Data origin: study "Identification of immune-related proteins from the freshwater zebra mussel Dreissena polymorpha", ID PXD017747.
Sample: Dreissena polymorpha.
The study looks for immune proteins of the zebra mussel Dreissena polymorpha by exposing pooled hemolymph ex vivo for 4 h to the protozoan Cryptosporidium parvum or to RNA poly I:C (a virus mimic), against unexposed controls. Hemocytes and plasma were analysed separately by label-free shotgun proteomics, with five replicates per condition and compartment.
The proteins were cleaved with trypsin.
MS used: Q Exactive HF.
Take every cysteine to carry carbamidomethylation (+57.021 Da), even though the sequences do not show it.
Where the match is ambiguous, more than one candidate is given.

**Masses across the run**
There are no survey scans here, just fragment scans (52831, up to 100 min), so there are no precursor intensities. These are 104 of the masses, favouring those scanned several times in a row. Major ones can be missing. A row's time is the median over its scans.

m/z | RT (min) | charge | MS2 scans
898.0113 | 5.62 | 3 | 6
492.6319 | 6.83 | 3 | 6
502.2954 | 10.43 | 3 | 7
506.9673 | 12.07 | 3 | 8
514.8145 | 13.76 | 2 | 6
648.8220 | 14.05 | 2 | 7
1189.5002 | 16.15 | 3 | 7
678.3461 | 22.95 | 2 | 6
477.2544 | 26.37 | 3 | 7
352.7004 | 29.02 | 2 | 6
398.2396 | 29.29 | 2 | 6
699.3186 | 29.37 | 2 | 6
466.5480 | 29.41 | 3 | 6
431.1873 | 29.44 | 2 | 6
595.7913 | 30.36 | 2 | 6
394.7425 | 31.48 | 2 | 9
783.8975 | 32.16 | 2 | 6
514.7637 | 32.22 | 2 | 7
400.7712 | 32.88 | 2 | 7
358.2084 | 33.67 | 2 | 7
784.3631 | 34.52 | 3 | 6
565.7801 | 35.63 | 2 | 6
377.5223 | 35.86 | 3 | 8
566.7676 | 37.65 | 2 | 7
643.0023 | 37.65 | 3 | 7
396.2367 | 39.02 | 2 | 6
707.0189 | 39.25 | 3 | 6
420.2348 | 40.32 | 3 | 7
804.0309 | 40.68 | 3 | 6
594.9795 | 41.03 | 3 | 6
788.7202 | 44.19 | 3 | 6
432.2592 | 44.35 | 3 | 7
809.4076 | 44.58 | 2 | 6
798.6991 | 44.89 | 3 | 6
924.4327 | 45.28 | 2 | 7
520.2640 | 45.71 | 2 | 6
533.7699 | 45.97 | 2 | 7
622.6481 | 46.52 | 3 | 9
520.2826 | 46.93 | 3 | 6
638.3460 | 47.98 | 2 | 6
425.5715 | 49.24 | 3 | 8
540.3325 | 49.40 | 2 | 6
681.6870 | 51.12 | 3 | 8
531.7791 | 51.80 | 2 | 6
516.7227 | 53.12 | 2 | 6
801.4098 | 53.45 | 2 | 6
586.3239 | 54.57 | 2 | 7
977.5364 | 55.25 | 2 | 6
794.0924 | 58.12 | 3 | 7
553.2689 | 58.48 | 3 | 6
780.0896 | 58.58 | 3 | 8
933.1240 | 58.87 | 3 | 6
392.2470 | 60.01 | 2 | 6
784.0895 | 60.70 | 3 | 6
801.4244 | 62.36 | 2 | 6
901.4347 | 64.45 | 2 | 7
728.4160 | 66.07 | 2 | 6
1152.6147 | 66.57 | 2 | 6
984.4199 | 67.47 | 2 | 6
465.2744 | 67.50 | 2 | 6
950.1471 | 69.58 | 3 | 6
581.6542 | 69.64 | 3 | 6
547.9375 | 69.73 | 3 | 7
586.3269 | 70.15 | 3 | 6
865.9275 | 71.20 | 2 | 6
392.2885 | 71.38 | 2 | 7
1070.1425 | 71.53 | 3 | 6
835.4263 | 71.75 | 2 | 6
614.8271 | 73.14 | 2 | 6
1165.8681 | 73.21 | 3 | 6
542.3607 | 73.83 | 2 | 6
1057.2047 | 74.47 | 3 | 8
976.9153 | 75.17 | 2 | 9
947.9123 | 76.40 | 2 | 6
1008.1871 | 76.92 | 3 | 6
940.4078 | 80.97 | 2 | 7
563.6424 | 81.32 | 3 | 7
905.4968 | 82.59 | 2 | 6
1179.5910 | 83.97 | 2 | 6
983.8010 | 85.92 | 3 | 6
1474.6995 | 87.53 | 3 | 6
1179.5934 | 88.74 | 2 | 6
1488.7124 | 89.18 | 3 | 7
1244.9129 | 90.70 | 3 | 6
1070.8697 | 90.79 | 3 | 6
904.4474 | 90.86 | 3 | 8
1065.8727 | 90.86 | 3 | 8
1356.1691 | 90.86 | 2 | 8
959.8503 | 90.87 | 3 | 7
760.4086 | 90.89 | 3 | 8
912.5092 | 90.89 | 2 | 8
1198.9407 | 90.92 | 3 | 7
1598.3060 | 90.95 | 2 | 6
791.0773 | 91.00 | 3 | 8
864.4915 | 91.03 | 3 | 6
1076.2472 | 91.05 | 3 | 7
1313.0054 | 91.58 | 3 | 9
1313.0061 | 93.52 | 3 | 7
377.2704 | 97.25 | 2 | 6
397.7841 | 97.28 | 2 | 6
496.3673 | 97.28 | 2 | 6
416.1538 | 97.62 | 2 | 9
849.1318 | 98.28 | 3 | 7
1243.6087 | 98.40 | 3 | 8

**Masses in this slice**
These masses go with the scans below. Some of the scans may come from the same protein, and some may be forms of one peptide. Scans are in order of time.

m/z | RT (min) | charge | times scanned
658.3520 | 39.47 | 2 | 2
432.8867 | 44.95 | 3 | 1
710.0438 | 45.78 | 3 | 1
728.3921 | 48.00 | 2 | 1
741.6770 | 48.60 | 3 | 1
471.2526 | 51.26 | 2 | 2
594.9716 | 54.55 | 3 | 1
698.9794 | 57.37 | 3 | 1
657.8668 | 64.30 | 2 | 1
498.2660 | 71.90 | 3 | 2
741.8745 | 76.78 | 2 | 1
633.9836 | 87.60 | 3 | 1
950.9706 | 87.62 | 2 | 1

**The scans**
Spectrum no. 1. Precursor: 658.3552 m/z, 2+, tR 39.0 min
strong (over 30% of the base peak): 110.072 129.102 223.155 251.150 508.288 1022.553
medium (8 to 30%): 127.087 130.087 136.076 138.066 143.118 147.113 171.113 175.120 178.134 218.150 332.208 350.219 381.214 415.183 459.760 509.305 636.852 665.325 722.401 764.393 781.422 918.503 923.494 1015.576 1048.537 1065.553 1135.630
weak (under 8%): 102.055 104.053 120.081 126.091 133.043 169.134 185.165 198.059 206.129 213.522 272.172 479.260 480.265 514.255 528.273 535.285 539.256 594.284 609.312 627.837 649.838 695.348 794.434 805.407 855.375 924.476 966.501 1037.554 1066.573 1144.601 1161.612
Assignment: HLVEDAVK(carb)YAK, very likely, 90%
Peak labels:
| m/z | ion |
|---|---|
| 102.055 | E immonium |
| 110.072 | H immonium |
| 129.102 | y1-H2O |
| 130.087 | y1-NH3 |
| 136.076 | Y immonium |
| 143.118 | internal-AV-CO |
| 147.113 | y1 |
| 171.113 | internal-AV |
| 218.150 | y2 |
| 223.155 | a2 |
| 251.150 | b2 |
| 332.208 | b3-H2O |
| 350.219 | b3 |
| 381.214 | y3 |
| 415.183 | internal-VEDA |
| 479.260 | b4 |
| 535.285 | y4-NH3 |
| 594.284 | b5 |
| 649.838 | precursor-NH3(2+) |
| 665.325 | b6 |
| 764.393 | b7 |
| 1048.537 | y9-NH3 |
| 1065.553 | y9 |
| 1161.612 | y10-NH3 |

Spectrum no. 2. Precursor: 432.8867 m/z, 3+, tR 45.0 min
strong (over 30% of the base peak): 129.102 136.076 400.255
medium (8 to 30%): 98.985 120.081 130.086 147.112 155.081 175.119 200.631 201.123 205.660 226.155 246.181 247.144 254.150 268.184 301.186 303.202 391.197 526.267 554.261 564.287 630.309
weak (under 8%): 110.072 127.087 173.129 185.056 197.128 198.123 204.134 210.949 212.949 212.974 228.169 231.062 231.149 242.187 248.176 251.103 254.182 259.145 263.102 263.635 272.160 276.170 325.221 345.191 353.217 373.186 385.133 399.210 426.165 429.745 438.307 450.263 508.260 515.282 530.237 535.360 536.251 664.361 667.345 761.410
Assignment: KFDYLDDPGVK, near certain, 99%
Peak labels:
| m/z | ion |
|---|---|
| 120.081 | F immonium |
| 127.087 | internal-PG-CO |
| 129.102 | y1-H2O |
| 130.086 | y1-NH3 |
| 136.076 | Y immonium |
| 147.112 | y1 |
| 155.081 | internal-PG |
| 200.631 | y4(2+) |
| 228.169 | y2-H2O |
| 231.062 | internal-DD |
| 246.181 | y2 |
| 248.176 | a2 |
| 254.150 | internal-PGV |
| 259.145 | b2-NH3 |
| 263.102 | internal-FD |
| 276.170 | b2 |
| 303.202 | y3 |
| 373.186 | b3-H2O |
| 385.133 | internal-DDPG |
| 391.197 | b3 |
| 400.255 | y4 |
| 426.165 | internal-FDY |
| 515.282 | y5 |
| 526.267 | a4 |
| 536.251 | b4-H2O |
| 554.261 | b4 |
| 630.309 | y6 |
| 667.345 | b5 |

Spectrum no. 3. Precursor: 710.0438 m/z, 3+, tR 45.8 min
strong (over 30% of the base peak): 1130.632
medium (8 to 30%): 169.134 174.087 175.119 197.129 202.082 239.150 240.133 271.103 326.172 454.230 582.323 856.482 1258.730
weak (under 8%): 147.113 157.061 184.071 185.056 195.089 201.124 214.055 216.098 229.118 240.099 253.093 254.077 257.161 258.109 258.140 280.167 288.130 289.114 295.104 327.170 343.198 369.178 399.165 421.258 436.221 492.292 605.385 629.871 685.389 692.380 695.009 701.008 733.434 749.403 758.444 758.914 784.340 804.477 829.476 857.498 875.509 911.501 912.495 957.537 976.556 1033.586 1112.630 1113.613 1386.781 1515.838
Assignment: NSSQPVEQKPGTAAQLAFVR, near certain, 99%
Peak labels:
| m/z | ion |
|---|---|
| 169.134 | internal-PV-CO |
| 174.087 | a2 |
| 175.119 | y1 |
| 184.071 | b2-H2O |
| 185.056 | b2-NH3 |
| 197.129 | internal-PV |
| 201.124 | internal-VE-CO |
| 202.082 | b2 |
| 216.098 | internal-SQ |
| 229.118 | internal-VE |
| 240.099 | internal-EQ-H2O |
| 257.161 | y2-NH3 |
| 258.109 | internal-EQ |
| 271.103 | b3-H2O |
| 289.114 | b3 |
| 326.172 | internal-PVE |
| 399.165 | b4-H2O |
| 421.258 | y3 |
| 454.230 | internal-QPVE |
| 492.292 | y4 |
| 582.323 | internal-PVEQK |
| 605.385 | y5 |
| 629.871 | y12(2+) |
| 685.389 | y13-NH3(2+) |
| 733.434 | y6 |
| 749.403 | y14-H2O(2+) |
| 804.477 | y7 |
| 856.482 | y16(2+) |
| 875.509 | y8 |
| 911.501 | y17-H2O(2+) |
| 976.556 | y9 |
| 1033.586 | y10 |
| 1112.630 | y11-H2O |
| 1113.613 | y11-NH3 |
| 1130.632 | y11 |
| 1258.730 | y12 |
| 1386.781 | y13 |
| 1515.838 | y14 |

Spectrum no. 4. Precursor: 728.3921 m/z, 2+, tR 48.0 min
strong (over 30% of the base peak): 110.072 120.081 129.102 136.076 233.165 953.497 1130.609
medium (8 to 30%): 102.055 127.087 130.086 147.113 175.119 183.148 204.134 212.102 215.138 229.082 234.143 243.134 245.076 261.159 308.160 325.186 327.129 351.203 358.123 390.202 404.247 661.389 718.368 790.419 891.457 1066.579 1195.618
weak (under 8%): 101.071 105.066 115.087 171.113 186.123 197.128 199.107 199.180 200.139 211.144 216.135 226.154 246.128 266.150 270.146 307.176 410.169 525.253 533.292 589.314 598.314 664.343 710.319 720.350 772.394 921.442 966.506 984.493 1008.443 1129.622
Assignment: FIELYEKEGISK, near certain, 99%
Peak labels:
| m/z | ion |
|---|---|
| 102.055 | E immonium |
| 120.081 | F immonium |
| 129.102 | y1-H2O |
| 130.086 | y1-NH3 |
| 136.076 | Y immonium |
| 147.113 | y1 |
| 171.113 | internal-GI |
| 215.138 | internal-IE-CO |
| 216.135 | y2-H2O |
| 233.165 | a2 |
| 234.143 | y2 |
| 243.134 | internal-IE |
| 261.159 | b2 |
| 390.202 | b3 |
| 404.247 | y4 |
| 533.292 | y5 |
| 589.314 | y10-H2O(2+) |
| 598.314 | y10(2+) |
| 661.389 | y6 |
| 790.419 | y7 |
| 953.497 | y8 |
| 1066.579 | y9 |
| 1195.618 | y10 |

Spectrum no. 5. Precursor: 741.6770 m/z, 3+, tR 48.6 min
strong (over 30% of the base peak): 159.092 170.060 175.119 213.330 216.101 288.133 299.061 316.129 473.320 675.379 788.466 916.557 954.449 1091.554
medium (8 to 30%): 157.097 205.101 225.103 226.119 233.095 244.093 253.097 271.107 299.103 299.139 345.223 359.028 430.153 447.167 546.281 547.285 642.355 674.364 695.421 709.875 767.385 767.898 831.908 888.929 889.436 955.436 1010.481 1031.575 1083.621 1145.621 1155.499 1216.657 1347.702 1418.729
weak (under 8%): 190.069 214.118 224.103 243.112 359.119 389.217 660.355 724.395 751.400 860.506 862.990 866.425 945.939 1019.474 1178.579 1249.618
Assignment: WEMNEDAMANDKLSDGIRK, near certain, 99%
Peak labels:
| m/z | ion |
|---|---|
| 159.092 | W immonium |
| 244.093 | internal-NE |
| 288.133 | a2 |
| 316.129 | b2 |
| 359.119 | internal-NED |
| 430.153 | internal-NEDA |
| 447.167 | b3 |
| 473.320 | y4 |
| 674.364 | y12(2+) |
| 675.379 | y6 |
| 709.875 | y13(2+) |
| 767.385 | y14(2+) |
| 788.466 | y7 |
| 831.908 | y15(2+) |
| 888.929 | y16(2+) |
| 889.436 | y16(2+)+i |
| 916.557 | y8 |
| 945.939 | y17-NH3(2+) |
| 954.449 | y17(2+) |
| 1031.575 | y9 |
| 1145.621 | y10 |
| 1216.657 | y11 |
| 1347.702 | y12 |
| 1418.729 | y13 |

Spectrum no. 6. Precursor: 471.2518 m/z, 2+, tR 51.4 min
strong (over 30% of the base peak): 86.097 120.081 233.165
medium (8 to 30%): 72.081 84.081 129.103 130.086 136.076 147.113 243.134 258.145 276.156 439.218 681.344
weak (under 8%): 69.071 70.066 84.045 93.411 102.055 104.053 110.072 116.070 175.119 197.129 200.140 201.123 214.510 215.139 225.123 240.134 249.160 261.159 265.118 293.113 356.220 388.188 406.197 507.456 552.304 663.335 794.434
Compared with scan 4, this peptide measures about 514.28 Da lighter. Recurring here: that scan's b2 and y1. Shifted by that mass: scan 4's y8 to 439.218 (y3 here), y9 to 552.304 (y4 here), y10 to 681.344 (y5 here).
Assignment: FIELYEK, near certain, 99%
Peak labels:
| m/z | ion |
|---|---|
| 84.045 | E-H2O immonium |
| 84.081 | K-NH3 immonium |
| 86.097 | L/I immonium |
| 102.055 | E immonium |
| 120.081 | F immonium |
| 129.103 | y1-H2O |
| 130.086 | y1-NH3 |
| 136.076 | Y immonium |
| 147.113 | y1 |
| 215.139 | internal-IE-CO |
| 225.123 | internal-IE-H2O |
| 233.165 | a2 |
| 243.134 | internal-IE |
| 258.145 | y2-H2O |
| 261.159 | b2 |
| 265.118 | internal-YE-CO |
| 276.156 | y2 |
| 293.113 | internal-YE |
| 356.220 | internal-IEL |
| 388.188 | internal-ELY-H2O |
| 406.197 | internal-ELY |
| 439.218 | y3 |
| 552.304 | y4 |
| 663.335 | y5-H2O |
| 681.344 | y5 |
| 794.434 | y6 |

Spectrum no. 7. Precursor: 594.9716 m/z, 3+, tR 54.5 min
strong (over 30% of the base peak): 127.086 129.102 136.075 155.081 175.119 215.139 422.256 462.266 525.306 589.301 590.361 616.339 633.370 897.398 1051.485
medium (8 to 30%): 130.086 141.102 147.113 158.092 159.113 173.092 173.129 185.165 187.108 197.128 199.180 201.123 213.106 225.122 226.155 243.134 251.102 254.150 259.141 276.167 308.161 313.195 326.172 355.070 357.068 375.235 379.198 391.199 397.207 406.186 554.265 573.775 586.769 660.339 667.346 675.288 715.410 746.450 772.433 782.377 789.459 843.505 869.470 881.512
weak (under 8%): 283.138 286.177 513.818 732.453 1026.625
Relative to scan 2, this peptide measures about 486.25 Da heavier. The peaks in common include that scan's b2, b3, b4 and b5. Moved by the same mass: scan 2's y1 to 633.370 (y5 here), y3 to 789.459 (y7 here).
Assignment: KFDYLDDPGVK(carb)SVTR, very likely, 90%
Peak labels:
| m/z | ion |
|---|---|
| 127.086 | internal-PG-CO |
| 136.075 | Y immonium |
| 155.081 | internal-PG |
| 158.092 | y1-NH3 |
| 159.113 | internal-SV-CO |
| 173.129 | internal-VT-CO |
| 175.119 | y1 |
| 187.108 | internal-SV |
| 201.123 | internal-VT |
| 254.150 | internal-PGV |
| 259.141 | b2-NH3 |
| 276.167 | b2 |
| 375.235 | y3 |
| 391.199 | b3 |
| 462.266 | y4 |
| 554.265 | b4 |
| 589.301 | precursor-NH3(3+) |
| 616.339 | y5-NH3 |
| 633.370 | y5 |
| 667.346 | b5 |
| 715.410 | y6-NH3 |
| 772.433 | y7-NH3 |
| 782.377 | b6 |
| 789.459 | y7 |
| 869.470 | y8-NH3 |
| 897.398 | b7 |
| 1051.485 | b9 |

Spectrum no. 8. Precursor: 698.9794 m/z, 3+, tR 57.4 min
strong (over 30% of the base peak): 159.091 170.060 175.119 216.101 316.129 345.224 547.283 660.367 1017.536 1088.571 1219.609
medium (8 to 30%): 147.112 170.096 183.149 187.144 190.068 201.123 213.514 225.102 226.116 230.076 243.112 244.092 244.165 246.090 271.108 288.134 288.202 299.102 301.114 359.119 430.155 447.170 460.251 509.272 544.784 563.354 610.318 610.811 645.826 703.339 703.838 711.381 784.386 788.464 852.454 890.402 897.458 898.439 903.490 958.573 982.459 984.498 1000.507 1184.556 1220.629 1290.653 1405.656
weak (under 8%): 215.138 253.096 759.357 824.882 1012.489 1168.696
Compared with scan 5, this peptide measures about 128.09 Da lighter. The peaks in common include that scan's b2 and b3. Moved by the same mass: that scan's y4 to 345.224 (y3 here), y6 to 547.283 (y5 here), y7 to 660.367 (y6 here), y8 to 788.464 (y7 here), y9 to 903.490 (y8 here).
Assignment: WEMNEDAMANDKLSDGIR, near certain, 99%
Peak labels:
| m/z | ion |
|---|---|
| 159.091 | W immonium |
| 175.119 | y1 |
| 201.123 | internal-LS |
| 230.076 | internal-ND |
| 244.092 | internal-NE |
| 246.090 | internal-MN |
| 288.134 | a2 |
| 288.202 | y2 |
| 301.114 | internal-AND |
| 316.129 | b2 |
| 345.224 | y3 |
| 359.119 | internal-NED |
| 430.155 | internal-NEDA |
| 447.170 | b3 |
| 460.251 | y4 |
| 509.272 | y9(2+) |
| 544.784 | y10(2+) |
| 547.283 | y5 |
| 645.826 | y12(2+) |
| 660.367 | y6 |
| 703.339 | y13(2+) |
| 703.838 | y13(2+)+i |
| 788.464 | y7 |
| 824.882 | y15(2+) |
| 890.402 | y16(2+) |
| 903.490 | y8 |
| 1000.507 | y9-NH3 |
| 1017.536 | y9 |
| 1088.571 | y10 |
| 1219.609 | y11 |
| 1290.653 | y12 |

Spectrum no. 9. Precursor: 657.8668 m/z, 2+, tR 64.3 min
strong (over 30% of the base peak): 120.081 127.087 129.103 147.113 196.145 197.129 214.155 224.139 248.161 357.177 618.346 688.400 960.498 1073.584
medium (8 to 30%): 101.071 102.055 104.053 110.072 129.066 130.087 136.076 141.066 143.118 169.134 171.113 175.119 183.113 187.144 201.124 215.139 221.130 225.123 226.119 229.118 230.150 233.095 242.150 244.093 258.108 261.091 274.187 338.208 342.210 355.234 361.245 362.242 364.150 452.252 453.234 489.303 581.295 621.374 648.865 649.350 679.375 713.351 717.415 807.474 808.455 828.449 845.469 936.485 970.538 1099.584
Assignment: ITEYSVYLAVR via the M+1 peak, very likely, 85% or something unlisted, long shot, 15%
Peak labels:
| m/z | ion |
|---|---|
| 102.055 | E immonium |
| 136.076 | Y immonium |
| 175.119 | y1 |
| 187.144 | a2 |
| 197.129 | b2-H2O |
| 215.139 | b2 |
| 274.187 | y2 |
| 621.374 | y5 |
| 807.474 | y7 |
| 970.538 | y8 |
| 1099.584 | y9 |

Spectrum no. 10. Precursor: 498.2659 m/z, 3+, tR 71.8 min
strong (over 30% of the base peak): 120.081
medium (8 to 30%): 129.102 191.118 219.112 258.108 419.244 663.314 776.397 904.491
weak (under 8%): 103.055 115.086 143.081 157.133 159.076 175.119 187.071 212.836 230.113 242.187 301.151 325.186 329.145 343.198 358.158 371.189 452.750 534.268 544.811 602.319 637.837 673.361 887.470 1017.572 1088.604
Assignment: FAADAIKLEDMLR, near certain, 99%
Peak labels:
| m/z | ion |
|---|---|
| 115.086 | internal-AA-CO |
| 120.081 | F immonium |
| 143.081 | internal-AA |
| 159.076 | internal-AD-CO |
| 175.119 | y1 |
| 187.071 | internal-AD |
| 191.118 | a2 |
| 219.112 | b2 |
| 242.187 | internal-IK |
| 258.108 | internal-AAD |
| 329.145 | internal-AADA |
| 358.158 | internal-LED |
| 419.244 | y3 |
| 452.750 | y7(2+) |
| 534.268 | y4 |
| 544.811 | y9(2+) |
| 602.319 | y10(2+) |
| 637.837 | y11(2+) |
| 663.314 | y5 |
| 673.361 | y12(2+) |
| 776.397 | y6 |
| 887.470 | y7-NH3 |
| 904.491 | y7 |
| 1017.572 | y8 |
| 1088.604 | y9 |

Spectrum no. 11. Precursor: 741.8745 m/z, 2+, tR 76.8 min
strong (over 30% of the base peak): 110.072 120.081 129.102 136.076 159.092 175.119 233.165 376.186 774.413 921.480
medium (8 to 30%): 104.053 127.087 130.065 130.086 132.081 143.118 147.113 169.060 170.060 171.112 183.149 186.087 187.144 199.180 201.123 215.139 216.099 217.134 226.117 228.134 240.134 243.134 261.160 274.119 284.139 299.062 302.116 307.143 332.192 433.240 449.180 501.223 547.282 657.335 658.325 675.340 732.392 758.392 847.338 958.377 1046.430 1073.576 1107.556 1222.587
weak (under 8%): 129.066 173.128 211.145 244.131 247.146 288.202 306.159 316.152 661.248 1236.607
Assignment: IFDWFVQNTGQK, near certain, 99%
Peak labels:
| m/z | ion |
|---|---|
| 120.081 | F immonium |
| 129.102 | y1-H2O |
| 130.086 | y1-NH3 |
| 147.113 | y1 |
| 159.092 | W immonium |
| 186.087 | internal-GQ |
| 216.099 | internal-NT |
| 228.134 | internal-VQ |
| 233.165 | a2 |
| 247.146 | internal-FV |
| 261.160 | b2 |
| 274.119 | internal-DW-CO |
| 302.116 | internal-DW |
| 332.192 | y3 |
| 376.186 | b3 |
| 433.240 | y4 |
| 449.180 | internal-FDW |
| 547.282 | y5 |
| 657.335 | y6-H2O |
| 675.340 | y6 |
| 774.413 | y7 |
| 921.480 | y8 |
| 1107.556 | y9 |
| 1222.587 | y10 |

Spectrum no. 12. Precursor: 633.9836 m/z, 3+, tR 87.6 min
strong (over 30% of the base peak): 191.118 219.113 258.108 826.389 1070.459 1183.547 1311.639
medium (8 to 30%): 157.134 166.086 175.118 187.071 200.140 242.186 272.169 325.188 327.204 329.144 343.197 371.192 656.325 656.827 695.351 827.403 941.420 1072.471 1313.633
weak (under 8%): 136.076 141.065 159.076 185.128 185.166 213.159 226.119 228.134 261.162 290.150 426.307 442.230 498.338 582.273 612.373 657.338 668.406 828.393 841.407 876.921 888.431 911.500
Relative to scan 10, this peptide measures about 407.15 Da heavier. The peaks in common include scan 10's b2. Moved by the same mass: that scan's y1 to 582.273 (y4 here), y3 to 826.389 (y6 here), y4 to 941.420 (y7 here), y5 to 1070.459 (y8 here), y6 to 1183.547 (y9 here).
Assignment: FAADAIKLEDMLREMF, near certain, 99%
Peak labels:
| m/z | ion |
|---|---|
| 157.134 | internal-AI-CO |
| 159.076 | internal-AD-CO |
| 166.086 | y1 |
| 185.128 | internal-AI |
| 187.071 | internal-AD |
| 191.118 | a2 |
| 219.113 | b2 |
| 242.186 | internal-IK |
| 258.108 | internal-AAD |
| 290.150 | b3 |
| 329.144 | internal-AADA |
| 371.192 | internal-ADAI |
| 426.307 | internal-AIKL |
| 582.273 | y4 |
| 656.325 | y10(2+) |
| 656.827 | y10(2+)+i |
| 695.351 | y5 |
| 826.389 | y6 |
| 841.407 | y14(2+) |
| 876.921 | y15(2+) |
| 941.420 | y7 |
| 1070.459 | y8 |
| 1183.547 | y9 |
| 1311.639 | y10 |

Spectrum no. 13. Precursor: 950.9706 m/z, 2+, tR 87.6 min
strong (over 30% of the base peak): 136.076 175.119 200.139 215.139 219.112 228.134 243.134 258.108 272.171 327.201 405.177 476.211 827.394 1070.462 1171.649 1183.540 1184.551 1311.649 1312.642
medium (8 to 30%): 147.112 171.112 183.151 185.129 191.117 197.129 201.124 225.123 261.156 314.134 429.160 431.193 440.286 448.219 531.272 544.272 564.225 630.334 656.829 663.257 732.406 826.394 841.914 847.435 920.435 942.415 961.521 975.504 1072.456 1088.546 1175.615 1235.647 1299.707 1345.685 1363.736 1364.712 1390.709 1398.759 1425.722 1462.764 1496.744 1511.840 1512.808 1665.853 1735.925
Assignment: FAADAIKLEDMLREMF via the M+1 peak, very likely, 90%
Peak labels:
| m/z | ion |
|---|---|
| 191.117 | a2 |
| 219.112 | b2 |
| 258.108 | internal-AAD |
| 405.177 | b4 |
| 448.219 | a5 |
| 476.211 | b5 |
| 826.394 | y6 |
| 827.394 | y6+i |
| 1070.462 | y8 |
| 1183.540 | y9 |
| 1184.551 | y9+i |
| 1311.649 | y10 |
| 1312.642 | y10+i |

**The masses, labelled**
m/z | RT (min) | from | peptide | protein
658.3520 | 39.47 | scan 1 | HLVEDAVK(carb)YAK | Transaldolase (A0A9D4HP54)
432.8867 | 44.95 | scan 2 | KFDYLDDPGVK | Transaldolase (A0A9D4HP54)
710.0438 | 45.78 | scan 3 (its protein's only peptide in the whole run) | NSSQPVEQKPGTAAQLAFVR | Fibronectin type-III domain-containing protein (A0A9D4MSK6) (rests on one peptide)
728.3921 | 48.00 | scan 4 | FIELYEKEGISK | Transaldolase (A0A9D4HP54)
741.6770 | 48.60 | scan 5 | WEMNEDAMANDKLSDGIRK | Transaldolase (A0A9D4HP54)
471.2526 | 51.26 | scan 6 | FIELYEK | Transaldolase (A0A9D4HP54)
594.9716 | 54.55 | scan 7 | KFDYLDDPGVK(carb)SVTR | Transaldolase (A0A9D4HP54)
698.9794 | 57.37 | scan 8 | WEMNEDAMANDKLSDGIR | Transaldolase (A0A9D4HP54)
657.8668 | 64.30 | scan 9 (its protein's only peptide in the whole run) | ITEYSVYLAVR via the M+1 peak | Fibronectin type-III domain-containing protein (A0A9D4MSK6) (rests on one peptide)
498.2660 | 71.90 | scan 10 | FAADAIKLEDMLR | Transaldolase (A0A9D4HP54)
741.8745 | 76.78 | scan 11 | IFDWFVQNTGQK | Transaldolase (A0A9D4HP54)
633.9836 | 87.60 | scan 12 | FAADAIKLEDMLREMF | Transaldolase (A0A9D4HP54)
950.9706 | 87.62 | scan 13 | FAADAIKLEDMLREMF via the M+1 peak | Transaldolase (A0A9D4HP54)

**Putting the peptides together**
- Scans 1, 2, 4, 5, 6, 7, 8, 10, 11, 12 and 13: 10 peptides of Transaldolase (DPMN_053772, A0A9D4HP54). These scans cover residues 59-69, 124-135, 192-218 and 295-329 of its 329 residues.
- Scans 3 and 9: 2 peptides of Fibronectin type-III domain-containing protein (DPMN_005633, A0A9D4MSK6). These scans cover residues 717-747 of its 841 residues.